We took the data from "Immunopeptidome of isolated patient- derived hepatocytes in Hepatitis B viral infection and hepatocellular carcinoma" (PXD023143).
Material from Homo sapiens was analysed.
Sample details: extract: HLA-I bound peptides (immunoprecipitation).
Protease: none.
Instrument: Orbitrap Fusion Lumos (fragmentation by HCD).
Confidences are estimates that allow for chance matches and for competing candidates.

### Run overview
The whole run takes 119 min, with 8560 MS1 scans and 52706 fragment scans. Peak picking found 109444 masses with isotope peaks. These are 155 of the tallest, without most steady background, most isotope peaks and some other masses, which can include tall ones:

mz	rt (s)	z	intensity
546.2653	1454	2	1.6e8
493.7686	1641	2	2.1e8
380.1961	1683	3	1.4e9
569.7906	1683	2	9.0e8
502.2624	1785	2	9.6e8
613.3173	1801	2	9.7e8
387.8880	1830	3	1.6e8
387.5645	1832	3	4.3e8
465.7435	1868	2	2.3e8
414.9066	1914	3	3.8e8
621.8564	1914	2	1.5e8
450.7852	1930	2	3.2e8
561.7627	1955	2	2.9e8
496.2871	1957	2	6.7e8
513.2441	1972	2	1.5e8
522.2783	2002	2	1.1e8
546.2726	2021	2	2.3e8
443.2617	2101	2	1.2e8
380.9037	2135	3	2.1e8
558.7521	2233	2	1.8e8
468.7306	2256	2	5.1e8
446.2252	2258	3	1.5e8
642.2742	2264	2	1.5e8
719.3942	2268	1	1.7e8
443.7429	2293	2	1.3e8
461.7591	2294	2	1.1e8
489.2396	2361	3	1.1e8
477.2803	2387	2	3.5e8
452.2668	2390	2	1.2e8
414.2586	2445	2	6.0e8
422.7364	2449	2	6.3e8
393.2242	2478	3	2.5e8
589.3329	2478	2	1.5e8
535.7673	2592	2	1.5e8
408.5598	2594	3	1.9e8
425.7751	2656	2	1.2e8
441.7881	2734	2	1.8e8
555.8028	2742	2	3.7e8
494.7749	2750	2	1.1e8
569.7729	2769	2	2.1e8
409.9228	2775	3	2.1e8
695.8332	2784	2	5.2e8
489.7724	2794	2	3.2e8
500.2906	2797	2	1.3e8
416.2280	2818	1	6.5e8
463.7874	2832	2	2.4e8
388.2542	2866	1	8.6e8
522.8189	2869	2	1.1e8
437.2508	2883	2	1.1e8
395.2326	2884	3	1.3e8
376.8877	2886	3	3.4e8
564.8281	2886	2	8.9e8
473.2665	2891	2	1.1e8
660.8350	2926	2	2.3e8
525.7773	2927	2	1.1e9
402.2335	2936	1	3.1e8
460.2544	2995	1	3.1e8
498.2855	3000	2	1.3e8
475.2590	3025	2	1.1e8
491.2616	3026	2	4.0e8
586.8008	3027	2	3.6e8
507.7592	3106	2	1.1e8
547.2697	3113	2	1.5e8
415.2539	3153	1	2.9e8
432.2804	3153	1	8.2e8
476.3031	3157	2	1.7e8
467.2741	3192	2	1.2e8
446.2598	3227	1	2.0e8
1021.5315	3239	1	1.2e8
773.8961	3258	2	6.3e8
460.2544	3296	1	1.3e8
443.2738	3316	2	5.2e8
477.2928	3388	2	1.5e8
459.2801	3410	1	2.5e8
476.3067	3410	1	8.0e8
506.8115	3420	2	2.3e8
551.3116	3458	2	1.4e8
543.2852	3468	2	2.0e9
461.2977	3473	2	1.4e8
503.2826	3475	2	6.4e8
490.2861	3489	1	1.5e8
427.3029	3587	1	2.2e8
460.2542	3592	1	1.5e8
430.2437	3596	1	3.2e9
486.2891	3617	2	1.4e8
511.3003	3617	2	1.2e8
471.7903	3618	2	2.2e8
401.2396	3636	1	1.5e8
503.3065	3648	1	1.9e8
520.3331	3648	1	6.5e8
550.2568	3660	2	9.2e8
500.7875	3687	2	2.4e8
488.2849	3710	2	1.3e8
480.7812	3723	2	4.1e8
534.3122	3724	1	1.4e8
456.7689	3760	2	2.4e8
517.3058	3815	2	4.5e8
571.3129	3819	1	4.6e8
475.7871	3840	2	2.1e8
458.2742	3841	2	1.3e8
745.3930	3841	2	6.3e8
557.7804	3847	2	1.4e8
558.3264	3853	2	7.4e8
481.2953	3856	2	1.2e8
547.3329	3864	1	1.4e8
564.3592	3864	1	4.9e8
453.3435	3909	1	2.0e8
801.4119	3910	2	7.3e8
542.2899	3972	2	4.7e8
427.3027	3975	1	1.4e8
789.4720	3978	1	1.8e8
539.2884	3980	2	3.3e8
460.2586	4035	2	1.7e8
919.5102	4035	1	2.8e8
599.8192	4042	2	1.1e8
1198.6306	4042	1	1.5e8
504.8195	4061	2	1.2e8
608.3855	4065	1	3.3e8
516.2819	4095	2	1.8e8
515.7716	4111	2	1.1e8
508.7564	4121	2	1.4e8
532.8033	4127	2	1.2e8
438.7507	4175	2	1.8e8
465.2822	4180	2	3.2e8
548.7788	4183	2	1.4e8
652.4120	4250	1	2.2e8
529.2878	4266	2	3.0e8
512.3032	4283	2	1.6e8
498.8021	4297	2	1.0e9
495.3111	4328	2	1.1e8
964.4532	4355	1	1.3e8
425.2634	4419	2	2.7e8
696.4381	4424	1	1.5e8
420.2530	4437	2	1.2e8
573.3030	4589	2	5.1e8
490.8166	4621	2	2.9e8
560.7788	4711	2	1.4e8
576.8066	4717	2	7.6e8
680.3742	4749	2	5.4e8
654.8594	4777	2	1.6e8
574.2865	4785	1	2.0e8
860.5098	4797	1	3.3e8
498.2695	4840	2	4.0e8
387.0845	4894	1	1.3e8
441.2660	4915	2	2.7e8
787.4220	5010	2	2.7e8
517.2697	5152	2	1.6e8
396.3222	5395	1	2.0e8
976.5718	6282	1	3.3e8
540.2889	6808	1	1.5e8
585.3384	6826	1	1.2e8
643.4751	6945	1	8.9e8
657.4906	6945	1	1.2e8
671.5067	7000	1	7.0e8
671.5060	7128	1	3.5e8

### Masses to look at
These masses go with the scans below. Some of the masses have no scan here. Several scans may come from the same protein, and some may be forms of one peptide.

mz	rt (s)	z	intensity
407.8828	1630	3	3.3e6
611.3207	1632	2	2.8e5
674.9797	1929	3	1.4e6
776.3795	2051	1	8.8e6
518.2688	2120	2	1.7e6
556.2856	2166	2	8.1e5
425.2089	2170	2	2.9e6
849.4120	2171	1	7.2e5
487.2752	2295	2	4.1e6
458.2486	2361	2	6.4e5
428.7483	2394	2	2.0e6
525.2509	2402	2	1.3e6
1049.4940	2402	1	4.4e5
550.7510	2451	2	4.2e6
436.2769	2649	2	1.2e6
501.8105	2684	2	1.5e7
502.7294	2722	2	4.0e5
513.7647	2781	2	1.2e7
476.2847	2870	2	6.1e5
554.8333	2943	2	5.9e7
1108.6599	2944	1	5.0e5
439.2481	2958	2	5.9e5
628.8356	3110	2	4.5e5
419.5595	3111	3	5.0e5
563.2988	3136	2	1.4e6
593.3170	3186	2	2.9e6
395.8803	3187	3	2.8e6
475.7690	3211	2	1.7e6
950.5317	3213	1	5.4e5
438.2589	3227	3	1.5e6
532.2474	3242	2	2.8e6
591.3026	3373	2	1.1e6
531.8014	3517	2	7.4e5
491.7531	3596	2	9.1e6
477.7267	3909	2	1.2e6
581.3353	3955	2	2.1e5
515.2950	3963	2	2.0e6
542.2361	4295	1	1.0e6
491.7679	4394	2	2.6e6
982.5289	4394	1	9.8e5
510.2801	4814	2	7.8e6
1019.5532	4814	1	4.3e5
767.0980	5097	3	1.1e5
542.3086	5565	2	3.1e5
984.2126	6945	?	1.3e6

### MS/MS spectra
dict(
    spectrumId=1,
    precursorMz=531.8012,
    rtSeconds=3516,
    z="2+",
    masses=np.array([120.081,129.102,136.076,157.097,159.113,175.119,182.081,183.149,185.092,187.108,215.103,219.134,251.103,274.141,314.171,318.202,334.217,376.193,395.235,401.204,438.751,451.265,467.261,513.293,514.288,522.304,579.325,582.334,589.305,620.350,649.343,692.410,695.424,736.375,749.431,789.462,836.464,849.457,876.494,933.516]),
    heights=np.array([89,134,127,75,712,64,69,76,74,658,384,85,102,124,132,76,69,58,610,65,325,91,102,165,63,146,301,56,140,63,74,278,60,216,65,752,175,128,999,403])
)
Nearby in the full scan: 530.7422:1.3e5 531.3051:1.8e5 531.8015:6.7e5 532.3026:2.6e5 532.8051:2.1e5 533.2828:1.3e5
Candidate: SVSPLQRIY, 0.99
Protein: Zinc finger protein 766 (ZNF766, Q5HY98)
Explained peaks: 876.494 y7; 789.462 y6; 159.113 a2; 187.108 b2; 395.235 y6(2+); 438.751 y7(2+); 579.325 y4; 692.410 y5; 136.076 imm(Y); 274.141 b3; 451.265 y3; 157.097 internal SP-CO; 185.092 internal SP; 182.081 y1

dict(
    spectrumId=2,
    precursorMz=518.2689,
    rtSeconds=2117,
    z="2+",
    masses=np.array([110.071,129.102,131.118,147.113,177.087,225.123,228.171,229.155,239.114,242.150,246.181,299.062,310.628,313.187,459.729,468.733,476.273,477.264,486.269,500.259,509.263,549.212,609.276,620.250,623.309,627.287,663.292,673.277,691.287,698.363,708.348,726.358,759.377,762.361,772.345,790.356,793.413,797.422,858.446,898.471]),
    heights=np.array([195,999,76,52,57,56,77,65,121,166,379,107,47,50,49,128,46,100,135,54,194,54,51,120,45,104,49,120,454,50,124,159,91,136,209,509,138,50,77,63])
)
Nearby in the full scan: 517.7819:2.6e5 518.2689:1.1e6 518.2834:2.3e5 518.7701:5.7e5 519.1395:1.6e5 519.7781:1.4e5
Candidate: HTM[+15.9949]YAAVKV, 0.99
Protein: WD repeat- and FYVE domain-containing protein 4 (WDFY4, Q6ZS81)
Explained peaks: 790.356 b7; 691.287 b6; 246.181 y2; 772.345 b7-H2O; 110.071 imm(H); 509.263 precursor-H2O(2+); 242.150 internal AAV; 726.358 b7-CH4SO; 762.361 a7; 486.269 precursor-CH4SO(2+); 239.114 b2; 620.250 b5; 673.277 b6-H2O; 627.287 b6-CH4SO; 228.171 y2-H2O; 229.155 y2-NH3; 898.471 y8; 549.212 b4; 797.422 y7; 459.729 b8(2+); 663.292 a6; 310.628 b5(2+)

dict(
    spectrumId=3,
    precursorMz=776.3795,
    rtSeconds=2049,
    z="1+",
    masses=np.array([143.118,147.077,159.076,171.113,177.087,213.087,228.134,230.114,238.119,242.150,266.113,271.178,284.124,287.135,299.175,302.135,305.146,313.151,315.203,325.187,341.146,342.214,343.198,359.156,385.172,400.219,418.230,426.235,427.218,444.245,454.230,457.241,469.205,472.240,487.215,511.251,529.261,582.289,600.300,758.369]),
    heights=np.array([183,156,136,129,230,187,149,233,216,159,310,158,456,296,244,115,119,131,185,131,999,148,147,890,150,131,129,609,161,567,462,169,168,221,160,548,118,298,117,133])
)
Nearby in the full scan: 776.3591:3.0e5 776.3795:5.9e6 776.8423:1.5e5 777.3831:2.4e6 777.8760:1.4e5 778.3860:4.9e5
Candidate: ETAGIGASA, 0.99
Protein: Nicotinamide phosphoribosyltransferase (NAMPT, P43490)
Explained peaks: 341.146 b4-H2O; 359.156 b4; 444.245 a5; 511.251 b6-H2O; 454.230 b5-H2O; 582.289 b7-H2O; 287.135 y4-H2O; 230.114 y3-H2O; 177.087 y2; 472.240 b5; 143.118 internal GI-CO; 457.241 y6-H2O; 242.150 internal AGI; 228.134 internal GIG; 343.198 internal TAGI; 159.076 y2-H2O; 758.369 precursor-H2O; 400.219 y5-H2O; 418.230 y5; 171.113 internal GI; 305.146 y4; 529.261 b6; 600.300 b7; 302.135 b3

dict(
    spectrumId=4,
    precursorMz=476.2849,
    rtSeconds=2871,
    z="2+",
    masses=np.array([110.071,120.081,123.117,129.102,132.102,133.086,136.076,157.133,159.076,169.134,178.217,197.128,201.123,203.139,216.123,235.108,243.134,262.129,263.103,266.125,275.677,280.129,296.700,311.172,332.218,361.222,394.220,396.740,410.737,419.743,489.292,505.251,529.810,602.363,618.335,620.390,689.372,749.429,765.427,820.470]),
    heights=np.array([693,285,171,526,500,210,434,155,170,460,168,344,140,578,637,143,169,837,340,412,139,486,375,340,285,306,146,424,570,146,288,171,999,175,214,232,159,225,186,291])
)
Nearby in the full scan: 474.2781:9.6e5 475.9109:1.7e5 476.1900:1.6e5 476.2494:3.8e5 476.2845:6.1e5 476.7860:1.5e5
Candidate: HQKLLEAI, 0.98
Protein: U3 small nucleolar RNA-associated protein 14 homolog A (UTP14A, Q9BVJ6) (or a close relative)
Explained peaks: 110.071 imm(H); 203.139 y2; 410.737 b7(2+); 132.102 y1; 266.125 b2; 820.470 b7; 489.292 b4-H2O; 620.390 b5; 749.429 b6; 394.220 b3

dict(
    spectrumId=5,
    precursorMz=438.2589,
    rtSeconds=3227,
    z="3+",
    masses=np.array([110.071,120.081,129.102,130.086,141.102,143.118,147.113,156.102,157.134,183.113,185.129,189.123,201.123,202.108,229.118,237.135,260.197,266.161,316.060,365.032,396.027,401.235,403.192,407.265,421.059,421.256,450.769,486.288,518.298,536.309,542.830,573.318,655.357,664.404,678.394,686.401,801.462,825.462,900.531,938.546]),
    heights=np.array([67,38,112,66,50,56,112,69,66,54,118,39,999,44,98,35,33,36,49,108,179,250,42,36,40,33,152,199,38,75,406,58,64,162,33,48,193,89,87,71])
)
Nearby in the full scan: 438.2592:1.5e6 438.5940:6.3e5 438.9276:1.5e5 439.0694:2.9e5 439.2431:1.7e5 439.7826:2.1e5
Candidate: DILAVHKEFLK, 0.99
Protein: Phosphatidylinositol 3,4,5-trisphosphate-dependent Rac exchanger 2 protein (PREX2, Q70Z35)
Explained peaks: 201.123 a2; 542.830 y9(2+); 401.235 y6(2+); 486.288 y8(2+); 801.462 y6; 664.404 y5; 450.769 y7(2+); 185.129 internal LA; 129.102 y1-H2O; 147.113 y1; 229.118 b2; 900.531 y7; 536.309 y4; 110.071 imm(H); 130.086 y1-NH3; 157.134 internal LA-CO; 518.298 y4-H2O; 120.081 imm(F); 407.265 y3; 266.161 internal HK; 237.135 internal VH; 421.256 internal LAVH; 260.197 y2

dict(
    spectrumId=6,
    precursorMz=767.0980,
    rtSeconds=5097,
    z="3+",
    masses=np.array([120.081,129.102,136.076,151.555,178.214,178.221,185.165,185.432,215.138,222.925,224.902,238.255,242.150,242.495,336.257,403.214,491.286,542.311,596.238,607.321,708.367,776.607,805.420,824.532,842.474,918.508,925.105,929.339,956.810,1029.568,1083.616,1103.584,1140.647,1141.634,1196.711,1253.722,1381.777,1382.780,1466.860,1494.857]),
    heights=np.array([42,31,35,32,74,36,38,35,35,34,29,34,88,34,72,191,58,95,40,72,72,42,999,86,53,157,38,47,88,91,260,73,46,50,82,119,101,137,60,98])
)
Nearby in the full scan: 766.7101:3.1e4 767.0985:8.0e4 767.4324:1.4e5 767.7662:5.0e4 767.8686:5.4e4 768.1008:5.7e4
Candidate: IQTLRVLSGDLGQLPTGIRDF, 0.90
Protein: Phosphoenolpyruvate carboxykinase [GTP], mitochondrial (PCK2, Q16822)
Explained peaks: 805.420 y7; 1083.616 b10; 403.214 y7(2+); 918.508 y8; 1382.780 b13 13C; 1253.722 b12; 1381.777 b13; 1494.857 b14; 542.311 b10(2+); 1029.568 y19(2+); 242.150 b2; 824.532 b7; 1103.584 y10; 607.321 y5; 708.367 y6; 1466.860 a14; 120.081 imm(F); 215.138 internal TL

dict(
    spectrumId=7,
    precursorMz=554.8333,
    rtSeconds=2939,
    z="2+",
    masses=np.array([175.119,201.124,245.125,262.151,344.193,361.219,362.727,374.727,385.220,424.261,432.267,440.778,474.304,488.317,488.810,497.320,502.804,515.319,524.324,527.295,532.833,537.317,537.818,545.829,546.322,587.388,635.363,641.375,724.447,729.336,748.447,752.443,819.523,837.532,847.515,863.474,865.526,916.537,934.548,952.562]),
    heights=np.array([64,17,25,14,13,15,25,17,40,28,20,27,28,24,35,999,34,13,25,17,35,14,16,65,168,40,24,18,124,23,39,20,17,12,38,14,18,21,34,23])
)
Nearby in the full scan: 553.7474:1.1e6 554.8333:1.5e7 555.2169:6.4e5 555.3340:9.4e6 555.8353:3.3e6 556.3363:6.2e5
Candidate: DLRHLIVSR, 0.99
Protein: Nicotinamide phosphoribosyltransferase (NAMPT, P43490)
Explained peaks: 497.320 y8(2+); 546.322 precursor-NH3(2+); 724.447 y6; 545.829 precursor-H2O(2+); 175.119 y1; 385.220 b3; 587.388 y5; 748.447 b6; 847.515 b7; 488.810 y8-NH3(2+); 934.548 b8; 474.304 y4; 424.261 b7(2+); 440.778 y7(2+); 362.727 y6(2+); 245.125 y2-NH3; 635.363 b5; 488.317 y8-H2O(2+); 916.537 b8-H2O; 432.267 y7-NH3(2+); 819.523 a7; 201.124 a2; 374.727 b6(2+); 361.219 y3; 262.151 y2; 344.193 y3-NH3

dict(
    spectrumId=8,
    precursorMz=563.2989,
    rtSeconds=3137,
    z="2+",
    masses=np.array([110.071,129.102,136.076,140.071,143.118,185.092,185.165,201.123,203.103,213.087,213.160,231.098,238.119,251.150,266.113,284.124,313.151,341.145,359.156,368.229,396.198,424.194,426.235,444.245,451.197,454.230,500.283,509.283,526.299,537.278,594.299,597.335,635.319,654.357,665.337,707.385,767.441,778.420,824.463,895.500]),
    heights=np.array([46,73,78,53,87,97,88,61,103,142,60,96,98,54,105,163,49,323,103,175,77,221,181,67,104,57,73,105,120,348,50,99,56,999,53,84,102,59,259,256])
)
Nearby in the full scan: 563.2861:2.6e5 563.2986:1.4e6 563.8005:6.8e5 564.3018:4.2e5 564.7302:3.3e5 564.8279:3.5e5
Relative to scan 3, the neutral mass is about 349.21 Da heavier. The peaks in common include that scan's b4. Shifted by that mass: that scan's y2 to 526.299 (y5 here), y4 to 654.357 (y7 here), y5 to 767.441 (y8 here).
Candidate: ETAGIGASAHLV, 0.99
Protein: Nicotinamide phosphoribosyltransferase (NAMPT, P43490)
Explained peaks: 654.357 y7; 341.145 b4-H2O; 824.463 y9; 895.500 y10; 368.229 y3; 284.124 b3-H2O; 213.087 b2-H2O; 526.299 y5; 203.103 a2; 359.156 b4; 767.441 y8; 597.335 y6; 231.098 b2; 213.160 y2-H2O; 454.230 b5-H2O; 251.150 internal HL; 110.071 imm(H)

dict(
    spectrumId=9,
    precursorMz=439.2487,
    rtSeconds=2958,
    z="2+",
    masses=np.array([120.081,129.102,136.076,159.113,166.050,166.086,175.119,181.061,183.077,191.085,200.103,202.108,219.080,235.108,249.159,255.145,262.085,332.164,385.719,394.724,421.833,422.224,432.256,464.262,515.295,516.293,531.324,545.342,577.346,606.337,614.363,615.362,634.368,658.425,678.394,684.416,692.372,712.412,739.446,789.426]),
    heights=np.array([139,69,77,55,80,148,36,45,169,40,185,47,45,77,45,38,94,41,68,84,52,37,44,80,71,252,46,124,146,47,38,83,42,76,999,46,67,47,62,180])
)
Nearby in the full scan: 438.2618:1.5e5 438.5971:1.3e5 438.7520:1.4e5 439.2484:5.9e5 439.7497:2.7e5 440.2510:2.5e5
Candidate: AQTLRAAF, 0.99
Protein: Programmed cell death protein 10 (PDCD10, Q9BUL8)
Explained peaks: 678.394 y6; 200.103 b2; 789.426 y7-NH3; 183.077 b2-NH3; 166.086 y1; 577.346 y5; 120.081 imm(F); 394.724 y7-H2O(2+); 464.262 y4; 712.412 b7; 684.416 a7

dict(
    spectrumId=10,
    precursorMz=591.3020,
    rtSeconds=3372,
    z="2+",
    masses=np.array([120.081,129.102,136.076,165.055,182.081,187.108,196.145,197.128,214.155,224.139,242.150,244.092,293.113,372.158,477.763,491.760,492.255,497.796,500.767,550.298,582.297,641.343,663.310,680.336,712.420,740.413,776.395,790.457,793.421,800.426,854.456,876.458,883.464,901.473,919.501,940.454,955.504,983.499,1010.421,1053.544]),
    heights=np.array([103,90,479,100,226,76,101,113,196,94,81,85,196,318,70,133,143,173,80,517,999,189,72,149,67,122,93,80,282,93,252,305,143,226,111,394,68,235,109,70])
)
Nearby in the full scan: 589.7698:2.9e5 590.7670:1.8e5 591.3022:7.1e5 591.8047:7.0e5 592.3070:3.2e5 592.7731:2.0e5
Candidate: QLM[+15.9949]LRVNEY, 0.99
Protein: V-type proton ATPase subunit H (ATP6V1H, Q9UI12)
Explained peaks: 582.297 precursor-H2O(2+); 136.076 imm(Y); 940.454 y7; 372.158 b3-NH3; 876.458 y7-CH4SO; 793.421 y6; 854.456 b7-NH3; 983.499 b8-NH3; 182.081 y1; 214.155 a2; 293.113 y2-H2O; 641.343 b5-NH3; 680.336 y5; 492.255 b8-NH3(2+); 491.760 b8-H2O(2+); 740.413 b6-NH3; 224.139 b2-H2O; 776.395 y6-NH3; 244.092 internal NE; 242.150 b2; 500.767 b8(2+); 663.310 y5-NH3; 1053.544 y8

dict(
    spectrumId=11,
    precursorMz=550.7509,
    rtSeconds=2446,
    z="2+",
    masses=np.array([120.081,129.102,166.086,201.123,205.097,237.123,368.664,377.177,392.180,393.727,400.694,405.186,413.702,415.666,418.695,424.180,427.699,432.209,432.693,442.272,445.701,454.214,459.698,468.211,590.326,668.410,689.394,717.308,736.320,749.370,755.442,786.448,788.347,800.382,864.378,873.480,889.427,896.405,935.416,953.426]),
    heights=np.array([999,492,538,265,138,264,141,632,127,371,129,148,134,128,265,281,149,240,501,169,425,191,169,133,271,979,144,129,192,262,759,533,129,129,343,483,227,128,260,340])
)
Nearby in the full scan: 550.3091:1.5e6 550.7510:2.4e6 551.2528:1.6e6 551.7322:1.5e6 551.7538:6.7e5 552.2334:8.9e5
Candidate: FGM[+15.9949]NRNQAF, 0.99
Protein: CCR4-NOT transcription complex subunit 2 (CNOT2, Q9NZN8)
Explained peaks: 120.081 imm(F); 166.086 y1; 432.693 b7(2+); 864.378 b7; 953.426 y8; 424.180 b7-NH3(2+); 237.123 y2; 749.370 y6; 935.416 b8; 889.427 y8-CH4SO; 736.320 b6; 459.698 b8-NH3(2+); 368.664 b6(2+); 205.097 b2; 468.211 b8(2+); 800.382 b7-CH4SO; 896.405 y7

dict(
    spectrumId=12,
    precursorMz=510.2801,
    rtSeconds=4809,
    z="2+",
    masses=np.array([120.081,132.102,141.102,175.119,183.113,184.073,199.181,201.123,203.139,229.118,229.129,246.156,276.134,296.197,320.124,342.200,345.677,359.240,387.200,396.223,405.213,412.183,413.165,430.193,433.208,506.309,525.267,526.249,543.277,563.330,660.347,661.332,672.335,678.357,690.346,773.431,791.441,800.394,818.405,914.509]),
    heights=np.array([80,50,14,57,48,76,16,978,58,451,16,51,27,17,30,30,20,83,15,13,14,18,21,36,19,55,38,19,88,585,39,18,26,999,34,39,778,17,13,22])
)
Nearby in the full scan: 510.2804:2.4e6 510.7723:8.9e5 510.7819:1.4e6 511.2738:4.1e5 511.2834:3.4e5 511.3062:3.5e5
Candidate: DLLDGFIAR, 0.99
Protein: Cardiolipin synthase (CMP-forming) (CRLS1, Q9UJA2)
Explained peaks: 678.357 y6; 201.123 a2; 791.441 y7; 563.330 y5; 229.118 b2; 359.240 y3; 120.081 imm(F); 175.119 y1; 506.309 y4; 246.156 y2; 660.347 y6-H2O; 773.431 y7-H2O; 320.124 internal DGF; 342.200 b3; 433.208 internal LDGF; 229.129 y2-NH3; 396.223 y7(2+)
Probable co-eluting peptide: QTAEIFQAL, charge 2, m/z 510.77; its peaks: 132.102 y1; 203.139 y2; 430.193 b4; 543.277 b5; 690.346 b6; 818.405 b7

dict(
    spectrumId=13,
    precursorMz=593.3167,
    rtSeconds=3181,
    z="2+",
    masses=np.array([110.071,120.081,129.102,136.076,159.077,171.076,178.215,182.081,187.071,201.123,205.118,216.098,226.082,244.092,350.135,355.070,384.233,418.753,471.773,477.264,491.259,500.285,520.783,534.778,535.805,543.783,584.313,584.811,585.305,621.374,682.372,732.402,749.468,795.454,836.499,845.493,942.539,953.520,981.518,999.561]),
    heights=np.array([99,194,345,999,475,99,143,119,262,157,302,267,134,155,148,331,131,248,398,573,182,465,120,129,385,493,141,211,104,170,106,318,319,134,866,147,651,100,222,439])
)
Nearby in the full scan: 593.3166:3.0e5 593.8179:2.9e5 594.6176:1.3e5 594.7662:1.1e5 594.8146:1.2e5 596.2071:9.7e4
Candidate: DAYSKRFISV, 0.99
Protein: Arf-GAP with Rho-GAP domain, ANK repeat and PH domain-containing protein 1 (ARAP1, Q96P48)
Explained peaks: 136.076 imm(Y); 836.499 y7; 159.077 a2; 500.285 y8(2+); 999.561 y8; 535.805 y9(2+); 749.468 y6; 205.118 y2; 187.071 b2; 418.753 y7(2+); 981.518 b8; 120.081 imm(F); 491.259 b8(2+); 621.374 y5; 201.123 internal IS; 350.135 b3; 584.313 precursor-H2O(2+); 534.778 b9(2+); 953.520 a8

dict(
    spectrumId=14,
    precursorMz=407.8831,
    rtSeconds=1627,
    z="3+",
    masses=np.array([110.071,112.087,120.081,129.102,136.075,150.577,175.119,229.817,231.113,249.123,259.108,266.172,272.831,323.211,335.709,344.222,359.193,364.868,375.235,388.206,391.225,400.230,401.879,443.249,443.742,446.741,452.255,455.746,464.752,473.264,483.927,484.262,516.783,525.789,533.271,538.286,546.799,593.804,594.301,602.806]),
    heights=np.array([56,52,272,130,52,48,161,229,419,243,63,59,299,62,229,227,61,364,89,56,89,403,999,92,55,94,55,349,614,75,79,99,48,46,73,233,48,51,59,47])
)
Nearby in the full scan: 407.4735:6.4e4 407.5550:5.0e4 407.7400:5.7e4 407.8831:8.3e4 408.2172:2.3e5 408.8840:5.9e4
Candidate: EFEERRSLR, 0.99
Protein: U3 small nucleolar RNA-associated protein 14 homolog A (UTP14A, Q9BVJ6)
Explained peaks: 401.879 precursor-H2O(3+); 464.752 y7-NH3(2+); 400.230 y6-NH3(2+); 364.868 y8(3+); 272.831 y6(3+); 120.081 imm(F); 249.123 a2; 538.286 y8-NH3(2+); 335.709 y5-NH3(2+); 344.222 y5(2+); 175.119 y1; 375.235 y3; 473.264 y7(2+); 259.108 b2-H2O; 266.172 y4(2+); 112.087 imm(R-NH3); 546.799 y8(2+)

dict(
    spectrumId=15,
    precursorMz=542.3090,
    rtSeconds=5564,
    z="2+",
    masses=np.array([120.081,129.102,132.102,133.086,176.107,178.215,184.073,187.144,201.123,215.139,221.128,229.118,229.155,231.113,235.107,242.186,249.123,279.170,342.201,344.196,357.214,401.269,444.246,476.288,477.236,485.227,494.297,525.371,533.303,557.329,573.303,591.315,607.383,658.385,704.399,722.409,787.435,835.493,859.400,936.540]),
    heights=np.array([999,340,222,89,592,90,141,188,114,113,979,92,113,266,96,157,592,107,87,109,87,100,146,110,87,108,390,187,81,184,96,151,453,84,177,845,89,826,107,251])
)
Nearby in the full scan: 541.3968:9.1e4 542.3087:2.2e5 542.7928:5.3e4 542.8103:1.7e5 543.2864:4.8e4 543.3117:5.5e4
Candidate: FTIDIKSFL, 0.99
Protein: Paraspeckle component 1 (PSPC1, Q8WXF1)
Explained peaks: 120.081 imm(F); 221.128 a2; 722.409 y6; 835.493 y7; 249.123 b2; 607.383 y5; 494.297 y4; 231.113 b2-H2O; 936.540 y8; 132.102 y1; 187.144 internal TI-CO; 704.399 y6-H2O; 242.186 internal IK; 444.246 internal DIKS; 201.123 internal ID-CO; 215.139 internal TI; 476.288 y4-H2O; 344.196 b3-H2O; 279.170 y2; 235.107 internal SF; 229.118 internal ID; 787.435 b7-H2O; 342.201 internal IDI; 477.236 b4; 357.214 internal DIK; 533.303 precursor-H2O(2+)

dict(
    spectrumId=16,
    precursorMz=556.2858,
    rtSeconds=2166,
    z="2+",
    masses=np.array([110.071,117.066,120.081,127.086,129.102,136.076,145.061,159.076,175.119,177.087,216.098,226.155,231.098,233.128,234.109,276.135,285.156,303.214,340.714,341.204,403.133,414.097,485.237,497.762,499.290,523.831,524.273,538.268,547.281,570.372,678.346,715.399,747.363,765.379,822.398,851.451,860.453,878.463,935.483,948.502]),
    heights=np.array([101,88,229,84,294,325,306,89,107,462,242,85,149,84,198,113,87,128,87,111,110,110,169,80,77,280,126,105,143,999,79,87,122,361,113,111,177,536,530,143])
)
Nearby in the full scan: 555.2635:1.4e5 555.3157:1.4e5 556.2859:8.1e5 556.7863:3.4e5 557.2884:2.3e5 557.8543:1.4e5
Candidate: YPKTSTSLGSA, 0.99
Protein: Phosphatidylinositol 3,4,5-trisphosphate-dependent Rac exchanger 2 protein (PREX2, Q70Z35)
Explained peaks: 878.463 b8; 935.483 b9; 177.087 y2; 765.379 b7; 136.076 imm(Y); 145.061 internal GS; 216.098 y3-H2O; 234.109 y3; 860.453 b8-H2O; 948.502 y10; 547.281 precursor-H2O(2+); 747.363 b7-H2O; 851.451 y9; 159.076 y2-H2O; 117.066 internal GS-CO; 226.155 internal PK; 233.128 a2; 678.346 b6

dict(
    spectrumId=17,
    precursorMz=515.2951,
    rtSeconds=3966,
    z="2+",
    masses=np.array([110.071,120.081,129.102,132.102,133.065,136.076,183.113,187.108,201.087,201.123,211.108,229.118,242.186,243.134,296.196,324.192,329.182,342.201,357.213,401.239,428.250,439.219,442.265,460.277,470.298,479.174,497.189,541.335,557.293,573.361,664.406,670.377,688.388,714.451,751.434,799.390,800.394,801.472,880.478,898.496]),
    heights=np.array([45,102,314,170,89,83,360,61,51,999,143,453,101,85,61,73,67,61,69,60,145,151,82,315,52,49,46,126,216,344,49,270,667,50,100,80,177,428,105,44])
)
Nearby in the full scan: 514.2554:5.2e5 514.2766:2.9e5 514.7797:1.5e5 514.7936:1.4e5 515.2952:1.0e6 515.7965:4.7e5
Candidate: EVIDLKAEI, 0.99
Protein: Protein bicaudal D homolog 1 (BICD1, Q96G01)
Explained peaks: 201.123 a2; 688.388 y6; 229.118 b2; 801.472 y7; 573.361 y5; 460.277 y4; 670.377 y6-H2O; 132.102 y1; 439.219 b4-H2O; 428.250 internal DLKA; 211.108 b2-H2O; 880.478 b8-H2O; 242.186 internal LK; 751.434 b7-H2O; 243.134 y2-H2O; 442.265 y4-H2O; 324.192 b3-H2O; 357.213 internal DLK; 329.182 internal KAE; 342.201 b3; 401.239 y7(2+); 470.298 internal IDLK; 201.087 internal AE; 898.496 b8

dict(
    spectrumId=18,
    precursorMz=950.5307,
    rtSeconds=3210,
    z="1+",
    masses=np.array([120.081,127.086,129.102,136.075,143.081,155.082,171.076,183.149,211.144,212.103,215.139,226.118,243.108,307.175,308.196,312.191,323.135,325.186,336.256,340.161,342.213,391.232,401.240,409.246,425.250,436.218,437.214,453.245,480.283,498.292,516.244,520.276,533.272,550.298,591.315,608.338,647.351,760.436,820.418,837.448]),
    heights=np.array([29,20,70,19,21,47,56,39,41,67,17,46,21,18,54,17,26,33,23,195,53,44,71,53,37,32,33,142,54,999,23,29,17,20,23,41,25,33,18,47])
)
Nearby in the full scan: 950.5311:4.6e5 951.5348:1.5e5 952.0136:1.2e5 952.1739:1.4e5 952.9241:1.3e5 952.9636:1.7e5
Candidate: IPNQPPLTA, 0.99
Protein: Lipoma-preferred partner (LPP, Q93052)
Explained peaks: 498.292 y5; 340.161 internal PNQ; 453.245 b4; 401.240 y4; 212.103 internal PN; 480.283 y5-H2O; 308.196 internal PPL; 409.246 internal PPLT; 837.448 y8; 226.118 internal QP; 211.144 b2; 608.338 y6-H2O; 183.149 a2; 425.250 a4; 437.214 internal PNQP; 325.186 b3; 760.436 b7; 436.218 b4-NH3; 647.351 b6; 243.108 internal NQ; 550.298 b5; 820.418 y8-NH3; 312.191 internal PLT; 215.139 internal LT; 533.272 b5-NH3

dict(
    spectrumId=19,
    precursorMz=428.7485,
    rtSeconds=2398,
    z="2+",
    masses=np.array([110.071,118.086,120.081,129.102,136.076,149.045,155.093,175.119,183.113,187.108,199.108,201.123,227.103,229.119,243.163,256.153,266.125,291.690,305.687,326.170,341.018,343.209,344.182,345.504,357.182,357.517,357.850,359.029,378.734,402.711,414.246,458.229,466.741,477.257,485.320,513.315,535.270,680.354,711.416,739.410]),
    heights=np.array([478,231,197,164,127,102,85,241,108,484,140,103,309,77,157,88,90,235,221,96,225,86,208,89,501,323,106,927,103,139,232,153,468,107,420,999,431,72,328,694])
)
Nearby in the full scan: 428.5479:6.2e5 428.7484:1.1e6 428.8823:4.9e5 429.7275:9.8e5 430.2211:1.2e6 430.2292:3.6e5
Candidate: VSRAVPEV, 0.99
Protein: Arf-GAP with Rho-GAP domain, ANK repeat and PH domain-containing protein 1 (ARAP1, Q96P48)
Explained peaks: 513.315 b5; 739.410 b7; 187.108 b2; 485.320 a5; 711.416 a7; 414.246 b4; 118.086 y1; 305.687 b6(2+); 344.182 y3; 326.170 y3-H2O; 343.209 b3; 229.119 y2-H2O

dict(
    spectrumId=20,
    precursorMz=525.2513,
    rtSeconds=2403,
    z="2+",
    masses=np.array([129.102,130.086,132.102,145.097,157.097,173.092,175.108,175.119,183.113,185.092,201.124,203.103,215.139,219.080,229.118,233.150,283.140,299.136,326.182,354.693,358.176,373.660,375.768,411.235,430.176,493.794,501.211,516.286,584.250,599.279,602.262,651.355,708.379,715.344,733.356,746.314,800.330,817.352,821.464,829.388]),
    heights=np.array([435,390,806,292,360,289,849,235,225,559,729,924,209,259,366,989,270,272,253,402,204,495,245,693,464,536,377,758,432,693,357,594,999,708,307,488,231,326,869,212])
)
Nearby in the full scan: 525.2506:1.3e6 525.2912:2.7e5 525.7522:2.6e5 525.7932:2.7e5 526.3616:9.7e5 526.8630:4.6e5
Candidate: TTNPNAM[+15.9949]ATI, 0.99
Protein: Phosphoenolpyruvate carboxykinase [GTP], mitochondrial (PCK2, Q16822)
Explained peaks: 233.150 y2; 203.103 b2; 175.108 a2; 132.102 y1; 715.344 y7-H2O; 599.279 b6; 185.092 b2-H2O; 746.314 b7; 430.176 internal PNAM[+15.9949]; 501.211 internal PNAM[+15.9949]A; 602.262 internal PNAM[+15.9949]AT; 817.352 b8; 733.356 y7; 299.136 b3-H2O; 283.140 internal PNA; 800.330 b8-NH3; 829.388 y8-H2O; 215.139 y2-H2O

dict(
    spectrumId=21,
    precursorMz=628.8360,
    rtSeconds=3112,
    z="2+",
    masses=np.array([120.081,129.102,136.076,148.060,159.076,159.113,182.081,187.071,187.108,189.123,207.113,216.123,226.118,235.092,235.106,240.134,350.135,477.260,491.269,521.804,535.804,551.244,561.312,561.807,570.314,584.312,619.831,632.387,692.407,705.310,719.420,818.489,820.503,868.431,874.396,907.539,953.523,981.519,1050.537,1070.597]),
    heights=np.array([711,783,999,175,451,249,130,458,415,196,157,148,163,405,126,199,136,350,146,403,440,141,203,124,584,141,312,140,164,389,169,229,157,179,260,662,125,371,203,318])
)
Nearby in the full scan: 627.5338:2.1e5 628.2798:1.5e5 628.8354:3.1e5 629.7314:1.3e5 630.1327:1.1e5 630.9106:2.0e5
Compared with scan 13, this peptide measures about 71.04 Da heavier. The peaks in common include that scan's b2, b3 and b8. Moved by the same mass, divided by the ion's charge: scan 13's y5 to 692.407 (y6 here), y6 to 820.503 (y7 here), y7 to 907.539 (y8 here), y8 to 1070.597 (y9 here), y8(2+) to 535.804 (y9(2+) here).
Candidate: DAYSKRFISVA, 0.99
Protein: Arf-GAP with Rho-GAP domain, ANK repeat and PH domain-containing protein 1 (ARAP1, Q96P48)
Explained peaks: 136.076 imm(Y); 120.081 imm(F); 907.539 y8; 187.071 b2; 159.076 a2; 535.804 y9(2+); 187.108 internal SV; 981.519 b8; 1070.597 y9; 619.831 precursor-H2O(2+); 159.113 internal SV-CO; 1050.537 b9-H2O; 189.123 y2; 868.431 b7; 692.407 y6; 207.113 internal AY-CO; 820.503 y7; 584.312 b10(2+); 350.135 b3; 235.106 internal AY; 953.523 a8

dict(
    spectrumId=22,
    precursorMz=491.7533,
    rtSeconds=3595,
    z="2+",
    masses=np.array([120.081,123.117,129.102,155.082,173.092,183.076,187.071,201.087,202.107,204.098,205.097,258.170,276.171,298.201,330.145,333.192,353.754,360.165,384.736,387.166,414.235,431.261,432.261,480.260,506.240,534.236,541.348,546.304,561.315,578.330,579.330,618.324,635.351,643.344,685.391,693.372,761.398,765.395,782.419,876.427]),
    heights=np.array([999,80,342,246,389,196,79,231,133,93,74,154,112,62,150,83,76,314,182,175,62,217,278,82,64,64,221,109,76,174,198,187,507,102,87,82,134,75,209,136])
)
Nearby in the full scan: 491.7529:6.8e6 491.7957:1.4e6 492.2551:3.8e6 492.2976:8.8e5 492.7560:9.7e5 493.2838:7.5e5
Candidate: EAFGFKVNA, 0.99
Protein: Fascin (FSCN1, Q16658)
Explained peaks: 120.081 imm(F); 635.351 y6; 173.092 a2; 432.261 internal GFKV; 201.087 b2; 431.261 y4; 782.419 y7; 183.076 b2-H2O; 618.324 y6-NH3; 387.166 b4-H2O; 578.330 y5; 330.145 b3-H2O; 876.427 b8-NH3; 761.398 b7-H2O; 276.171 internal FK; 204.098 y2; 333.192 internal GFK; 480.260 internal FGFK; 187.071 y2-NH3; 765.395 y7-NH3; 205.097 internal FG; 534.236 b5-H2O; 414.235 y4-NH3

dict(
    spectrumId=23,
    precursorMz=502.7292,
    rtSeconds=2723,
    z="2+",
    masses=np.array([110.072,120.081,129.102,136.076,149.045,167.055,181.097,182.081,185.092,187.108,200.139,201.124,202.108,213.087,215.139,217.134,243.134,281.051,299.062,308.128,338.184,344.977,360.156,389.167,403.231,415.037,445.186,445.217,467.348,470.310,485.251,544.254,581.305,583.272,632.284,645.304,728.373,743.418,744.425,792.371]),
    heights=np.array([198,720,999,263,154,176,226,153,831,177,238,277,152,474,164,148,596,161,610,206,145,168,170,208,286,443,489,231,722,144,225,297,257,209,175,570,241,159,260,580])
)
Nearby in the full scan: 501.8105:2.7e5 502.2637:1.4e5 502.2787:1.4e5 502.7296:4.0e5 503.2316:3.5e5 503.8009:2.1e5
Candidate: DPFTVHM[+15.9949]AA, 0.99
Protein: V-type proton ATPase subunit H (ATP6V1H, Q9UI12)
Explained peaks: 185.092 a2; 120.081 imm(F); 792.371 y7; 645.304 y6; 445.186 y4; 213.087 b2; 544.254 y5; 581.305 y6-CH4SO; 728.373 y7-CH4SO; 445.217 y8(2+); 485.251 internal FTVH; 308.128 y3; 110.072 imm(H); 360.156 b3; 338.184 internal TVH

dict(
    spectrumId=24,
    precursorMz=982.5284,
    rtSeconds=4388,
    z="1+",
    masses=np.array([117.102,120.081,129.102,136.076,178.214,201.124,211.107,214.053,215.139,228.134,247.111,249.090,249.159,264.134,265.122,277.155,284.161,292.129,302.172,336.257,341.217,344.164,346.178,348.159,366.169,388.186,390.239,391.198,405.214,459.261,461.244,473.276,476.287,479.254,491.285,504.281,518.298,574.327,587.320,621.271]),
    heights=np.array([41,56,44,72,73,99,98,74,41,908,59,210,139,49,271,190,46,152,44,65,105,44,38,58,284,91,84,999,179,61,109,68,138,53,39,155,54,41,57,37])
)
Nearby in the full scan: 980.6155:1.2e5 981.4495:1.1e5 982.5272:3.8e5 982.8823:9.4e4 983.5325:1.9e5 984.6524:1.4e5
Candidate: VQYILTM[+15.9949]V, 0.99
Protein: V-type proton ATPase subunit H (ATP6V1H, Q9UI12)
Explained peaks: 391.198 b3; 228.134 b2; 366.169 y3; 265.122 y2; 249.090 internal TM[+15.9949]; 277.155 internal YI; 405.214 internal QYI; 504.281 b4; 292.129 internal QY; 249.159 internal YI-CO; 476.287 a4; 461.244 y4-H2O; 201.124 y2-CH4SO; 390.239 internal YIL; 136.076 imm(Y); 247.111 y2-H2O; 348.159 y3-H2O; 518.298 internal QYIL; 479.254 y4; 264.134 internal QY-CO; 302.172 y3-CH4SO; 574.327 y5-H2O; 215.139 internal LT; 491.285 internal YILT

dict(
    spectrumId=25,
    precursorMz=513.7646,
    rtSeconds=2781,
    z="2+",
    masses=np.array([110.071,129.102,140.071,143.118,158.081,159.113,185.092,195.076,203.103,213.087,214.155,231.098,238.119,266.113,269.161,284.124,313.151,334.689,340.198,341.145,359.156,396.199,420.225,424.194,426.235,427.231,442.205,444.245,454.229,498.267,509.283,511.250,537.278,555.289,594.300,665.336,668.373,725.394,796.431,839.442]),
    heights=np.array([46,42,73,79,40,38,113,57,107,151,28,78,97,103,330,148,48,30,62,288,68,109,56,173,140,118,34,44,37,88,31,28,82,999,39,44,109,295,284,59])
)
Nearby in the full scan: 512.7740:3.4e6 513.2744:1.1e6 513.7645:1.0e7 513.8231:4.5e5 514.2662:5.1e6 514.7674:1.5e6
Against scan 8, the neutral mass is about 99.07 Da lighter. Shared peaks include scan 8's b2 and b4. Shifted by that mass: scan 8's y3 to 269.161 (y2 here), y5 to 427.231 (y4 here), y6 to 498.267 (y5 here), y7 to 555.289 (y6 here), y8 to 668.373 (y7 here).
Candidate: ETAGIGASAHL, 0.99
Protein: Nicotinamide phosphoribosyltransferase (NAMPT, P43490)
Explained peaks: 555.289 y6; 269.161 y2; 725.394 y8; 341.145 b4-H2O; 796.431 y9; 213.087 b2-H2O; 284.124 b3-H2O; 427.231 y4; 668.373 y7; 203.103 a2; 498.267 y5; 537.278 y6-H2O; 231.098 b2; 359.156 b4; 340.198 y3; 110.071 imm(H); 454.229 b5-H2O; 334.689 y7(2+); 511.250 b6-H2O

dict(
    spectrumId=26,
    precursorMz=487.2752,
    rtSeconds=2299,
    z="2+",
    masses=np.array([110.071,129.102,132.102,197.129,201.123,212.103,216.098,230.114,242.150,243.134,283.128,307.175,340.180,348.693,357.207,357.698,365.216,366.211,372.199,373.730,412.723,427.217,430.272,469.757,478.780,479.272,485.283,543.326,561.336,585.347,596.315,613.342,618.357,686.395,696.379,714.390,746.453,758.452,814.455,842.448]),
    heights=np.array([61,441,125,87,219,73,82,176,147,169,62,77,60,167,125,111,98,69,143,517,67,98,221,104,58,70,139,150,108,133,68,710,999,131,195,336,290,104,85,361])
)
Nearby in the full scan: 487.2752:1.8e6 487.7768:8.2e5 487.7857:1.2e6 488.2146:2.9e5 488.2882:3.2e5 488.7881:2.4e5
Candidate: SQRLQTQI, 0.85; other, 0.15
Explained peaks: 613.342 b5; 842.448 b7; 714.390 b6; 696.379 b6-H2O; 243.134 y2-NH3; 348.693 b6-H2O(2+); 242.150 y2-H2O; 372.199 b3; 485.283 b4; 585.347 a5; 686.395 a6; 132.102 y1; 357.698 b6(2+); 758.452 y6; 814.455 a7; 216.098 b2; 307.175 b5(2+); 596.315 b5-NH3; 412.723 b7-H2O(2+)

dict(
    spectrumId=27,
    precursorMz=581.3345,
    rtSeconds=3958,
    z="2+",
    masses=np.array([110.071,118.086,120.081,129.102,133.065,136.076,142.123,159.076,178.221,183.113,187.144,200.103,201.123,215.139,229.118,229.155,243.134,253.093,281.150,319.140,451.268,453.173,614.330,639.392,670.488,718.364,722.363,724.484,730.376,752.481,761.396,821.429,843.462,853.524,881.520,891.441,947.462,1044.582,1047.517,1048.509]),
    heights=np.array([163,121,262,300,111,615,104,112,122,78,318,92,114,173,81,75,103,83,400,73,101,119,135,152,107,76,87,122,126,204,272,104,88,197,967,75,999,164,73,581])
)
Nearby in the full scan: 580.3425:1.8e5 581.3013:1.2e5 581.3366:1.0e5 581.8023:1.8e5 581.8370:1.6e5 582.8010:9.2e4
Candidate: LQRLQLEYV, 0.99
Protein: Voltage-gated potassium channel subunit beta-1 (KCNAB1, Q14722)
Explained peaks: 881.520 b7; 136.076 imm(Y); 281.150 y2; 752.481 b6; 853.524 a7; 1044.582 b8; 639.392 b5; 724.484 a6; 118.086 y1

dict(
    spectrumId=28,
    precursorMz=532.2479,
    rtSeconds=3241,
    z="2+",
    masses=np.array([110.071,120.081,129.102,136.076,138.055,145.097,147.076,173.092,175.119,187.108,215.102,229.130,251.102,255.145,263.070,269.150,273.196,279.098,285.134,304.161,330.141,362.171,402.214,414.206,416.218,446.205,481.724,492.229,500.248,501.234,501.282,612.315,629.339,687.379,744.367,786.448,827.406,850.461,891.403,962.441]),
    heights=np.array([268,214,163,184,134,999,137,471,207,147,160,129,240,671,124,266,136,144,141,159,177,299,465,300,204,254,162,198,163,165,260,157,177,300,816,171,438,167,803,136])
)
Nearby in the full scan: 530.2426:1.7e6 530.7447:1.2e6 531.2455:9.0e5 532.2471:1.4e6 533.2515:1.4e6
Candidate: TAM[+15.9949]DQVFHV, 0.99
Protein: Lipoma-preferred partner (LPP, Q93052)
Explained peaks: 145.097 a2; 744.367 y6; 891.403 y7; 255.145 y2; 173.092 b2; 402.214 y3; 827.406 y7-CH4SO; 414.206 y7-CH4SO(2+); 110.071 imm(H); 501.282 y4; 446.205 y7(2+); 120.081 imm(F); 629.339 y5; 500.248 precursor-CH4SO(2+); 481.724 y8(2+); 612.315 y5-NH3; 285.134 internal FH; 962.441 y8; 263.070 internal M[+15.9949]D

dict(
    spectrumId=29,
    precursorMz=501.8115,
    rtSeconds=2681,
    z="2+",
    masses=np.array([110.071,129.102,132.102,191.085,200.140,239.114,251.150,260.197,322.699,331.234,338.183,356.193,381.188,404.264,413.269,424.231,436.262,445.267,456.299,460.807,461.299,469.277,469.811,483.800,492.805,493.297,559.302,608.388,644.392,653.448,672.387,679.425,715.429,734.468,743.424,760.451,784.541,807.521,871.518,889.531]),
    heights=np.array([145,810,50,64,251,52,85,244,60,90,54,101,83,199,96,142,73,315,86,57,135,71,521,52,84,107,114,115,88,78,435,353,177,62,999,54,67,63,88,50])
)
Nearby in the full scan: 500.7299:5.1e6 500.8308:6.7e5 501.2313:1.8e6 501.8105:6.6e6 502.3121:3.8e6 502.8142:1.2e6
Candidate: M[+15.9949]AARIIAKL, 0.99
Protein: V-type proton ATPase subunit H (ATP6V1H, Q9UI12)
Explained peaks: 743.424 b7; 469.811 precursor-CH4SO(2+); 672.387 b6; 679.425 b7-CH4SO; 260.197 y2; 715.429 a7; 608.388 b6-CH4SO; 559.302 b5; 493.297 precursor-NH3(2+); 331.234 y3; 644.392 a6; 871.518 b8; 492.805 precursor-H2O(2+); 436.262 b8(2+); 784.541 y7; 191.085 a2; 807.521 b8-CH4SO; 132.102 y1

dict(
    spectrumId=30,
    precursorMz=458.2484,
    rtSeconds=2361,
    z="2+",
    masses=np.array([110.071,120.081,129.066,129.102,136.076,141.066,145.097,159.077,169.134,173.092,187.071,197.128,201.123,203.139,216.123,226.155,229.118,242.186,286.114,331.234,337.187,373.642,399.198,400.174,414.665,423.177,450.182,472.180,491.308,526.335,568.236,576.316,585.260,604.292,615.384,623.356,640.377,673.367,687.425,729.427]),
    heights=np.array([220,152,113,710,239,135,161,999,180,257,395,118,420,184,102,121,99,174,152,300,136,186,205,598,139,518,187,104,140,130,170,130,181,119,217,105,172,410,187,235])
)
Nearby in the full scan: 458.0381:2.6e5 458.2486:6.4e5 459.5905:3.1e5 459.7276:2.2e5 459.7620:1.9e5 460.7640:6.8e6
Candidate: DANGNIKIA, 0.99
Protein: NUAK family SNF1-like kinase 2 (NUAK2, Q9H093)
Explained peaks: 159.077 a2; 187.071 b2; 331.234 y3; 729.427 y7; 615.384 y6; 399.198 internal NGNI; 203.139 y2; 585.260 b6; 568.236 b6-NH3; 286.114 internal NGN; 472.180 b5

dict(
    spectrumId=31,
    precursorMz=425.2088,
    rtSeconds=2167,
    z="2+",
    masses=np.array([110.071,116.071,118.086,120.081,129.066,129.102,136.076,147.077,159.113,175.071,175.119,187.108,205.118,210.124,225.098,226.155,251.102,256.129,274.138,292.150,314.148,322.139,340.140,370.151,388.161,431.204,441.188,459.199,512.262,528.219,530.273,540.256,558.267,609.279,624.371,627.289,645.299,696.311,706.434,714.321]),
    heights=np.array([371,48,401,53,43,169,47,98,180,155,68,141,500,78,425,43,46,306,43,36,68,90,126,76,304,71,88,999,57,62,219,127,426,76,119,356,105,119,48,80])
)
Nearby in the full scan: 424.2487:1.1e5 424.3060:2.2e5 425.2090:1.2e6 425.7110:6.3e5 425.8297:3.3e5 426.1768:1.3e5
Candidate: HSYAVSSV, 0.99
Protein: Zinc finger and BTB domain-containing protein 38 (ZBTB38, Q8NAP3)
Explained peaks: 459.199 b4; 205.118 y2; 558.267 b5; 225.098 b2; 118.086 y1; 110.071 imm(H); 627.289 b6-H2O; 388.161 b3; 530.273 a5; 175.071 internal SS; 187.108 y2-H2O; 540.256 b5-H2O; 645.299 b6; 147.077 internal SS-CO; 322.139 internal SYA; 441.188 b4-H2O; 714.321 b7-H2O; 370.151 b3-H2O; 431.204 a4; 314.148 b6-H2O(2+); 136.076 imm(Y); 251.102 internal SY; 274.138 y3-H2O; 292.150 y3

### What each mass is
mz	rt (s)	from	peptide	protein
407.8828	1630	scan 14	EFEERRSLR	UTP14A
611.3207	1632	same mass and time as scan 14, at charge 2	EFEERRSLR	UTP14A
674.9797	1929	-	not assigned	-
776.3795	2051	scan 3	ETAGIGASA	NAMPT
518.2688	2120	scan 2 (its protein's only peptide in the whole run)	HTM[+15.9949]YAAVKV	WDFY4 (rests on one peptide)
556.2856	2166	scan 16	YPKTSTSLGSA	PREX2
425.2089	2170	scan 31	HSYAVSSV	ZBTB38
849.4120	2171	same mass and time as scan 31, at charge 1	HSYAVSSV	ZBTB38
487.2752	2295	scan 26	SQRLQTQI	-
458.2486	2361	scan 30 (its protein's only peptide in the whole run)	DANGNIKIA	NUAK2 (rests on one peptide)
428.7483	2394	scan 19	VSRAVPEV	ARAP1
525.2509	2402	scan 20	TTNPNAM[+15.9949]ATI	PCK2
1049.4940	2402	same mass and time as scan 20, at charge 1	TTNPNAM[+15.9949]ATI	PCK2
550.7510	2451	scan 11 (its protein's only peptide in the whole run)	FGM[+15.9949]NRNQAF	CNOT2 (rests on one peptide)
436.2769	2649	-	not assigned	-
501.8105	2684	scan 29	M[+15.9949]AARIIAKL	ATP6V1H
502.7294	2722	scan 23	DPFTVHM[+15.9949]AA	ATP6V1H
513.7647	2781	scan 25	ETAGIGASAHL	NAMPT
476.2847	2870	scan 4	HQKLLEAI	UTP14A (or a close relative)
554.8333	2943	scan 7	DLRHLIVSR	NAMPT
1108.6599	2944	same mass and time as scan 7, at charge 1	DLRHLIVSR	NAMPT
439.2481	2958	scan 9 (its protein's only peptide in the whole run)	AQTLRAAF	PDCD10 (rests on one peptide)
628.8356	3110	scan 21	DAYSKRFISVA	ARAP1
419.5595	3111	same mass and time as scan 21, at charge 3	DAYSKRFISVA	ARAP1
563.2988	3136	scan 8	ETAGIGASAHLV	NAMPT
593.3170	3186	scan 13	DAYSKRFISV	ARAP1
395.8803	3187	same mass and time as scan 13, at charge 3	DAYSKRFISV	ARAP1
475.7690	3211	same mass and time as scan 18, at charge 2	IPNQPPLTA	LPP
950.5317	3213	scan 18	IPNQPPLTA	LPP
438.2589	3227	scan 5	DILAVHKEFLK	PREX2
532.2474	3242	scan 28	TAM[+15.9949]DQVFHV	LPP
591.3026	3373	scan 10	QLM[+15.9949]LRVNEY	ATP6V1H
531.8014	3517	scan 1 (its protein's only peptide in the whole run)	SVSPLQRIY	ZNF766 (rests on one peptide)
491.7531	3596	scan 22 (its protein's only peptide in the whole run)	EAFGFKVNA	FSCN1 (rests on one peptide)
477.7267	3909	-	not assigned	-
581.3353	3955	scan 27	LQRLQLEYV	KCNAB1
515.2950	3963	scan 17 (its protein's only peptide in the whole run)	EVIDLKAEI	BICD1 (rests on one peptide)
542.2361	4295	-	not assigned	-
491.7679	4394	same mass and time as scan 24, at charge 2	VQYILTM[+15.9949]V	ATP6V1H
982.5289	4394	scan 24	VQYILTM[+15.9949]V	ATP6V1H
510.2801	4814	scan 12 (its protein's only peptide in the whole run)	DLLDGFIAR	CRLS1 (rests on one peptide)
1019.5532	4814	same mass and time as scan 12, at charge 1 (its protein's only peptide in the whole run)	DLLDGFIAR	CRLS1 (rests on one peptide)
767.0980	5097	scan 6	IQTLRVLSGDLGQLPTGIRDF	PCK2
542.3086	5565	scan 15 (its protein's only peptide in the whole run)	FTIDIKSFL	PSPC1 (rests on one peptide)
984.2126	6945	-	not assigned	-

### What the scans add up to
- Scans 3, 7, 8 and 25: 4 peptides of Nicotinamide phosphoribosyltransferase (NAMPT, P43490). These scans cover residues 202-213 and 294-302 of its 491 residues.
- Scans 4 and 14: 2 peptides of U3 small nucleolar RNA-associated protein 14 homolog A (UTP14A, Q9BVJ6). These scans cover residues 43-50 and 423-431 of its 771 residues. 1 of the peptides could also come from a close relative.
- Scans 5 and 16: 2 peptides of Phosphatidylinositol 3,4,5-trisphosphate-dependent Rac exchanger 2 protein (PREX2, Q70Z35). These scans cover residues 79-89 and 947-957 of its 1606 residues.
- Scans 6 and 20: 2 peptides of Phosphoenolpyruvate carboxykinase [GTP], mitochondrial (PCK2, Q16822). These scans cover residues 27-47 and 360-369 of its 640 residues.
- Scans 10, 23, 24 and 29: 4 peptides of V-type proton ATPase subunit H (ATP6V1H, Q9UI12). These scans cover residues 90-97, 134-148 and 206-214 of its 483 residues.
- Scans 13, 19 and 21: 3 peptides of Arf-GAP with Rho-GAP domain, ANK repeat and PH domain-containing protein 1 (ARAP1, Q96P48). These scans cover residues 365-375 and 1408-1415 of its 1450 residues.
- Scans 18 and 28: 2 peptides of Lipoma-preferred partner (LPP, Q93052). These scans cover residues 166-174 and 431-439 of its 612 residues.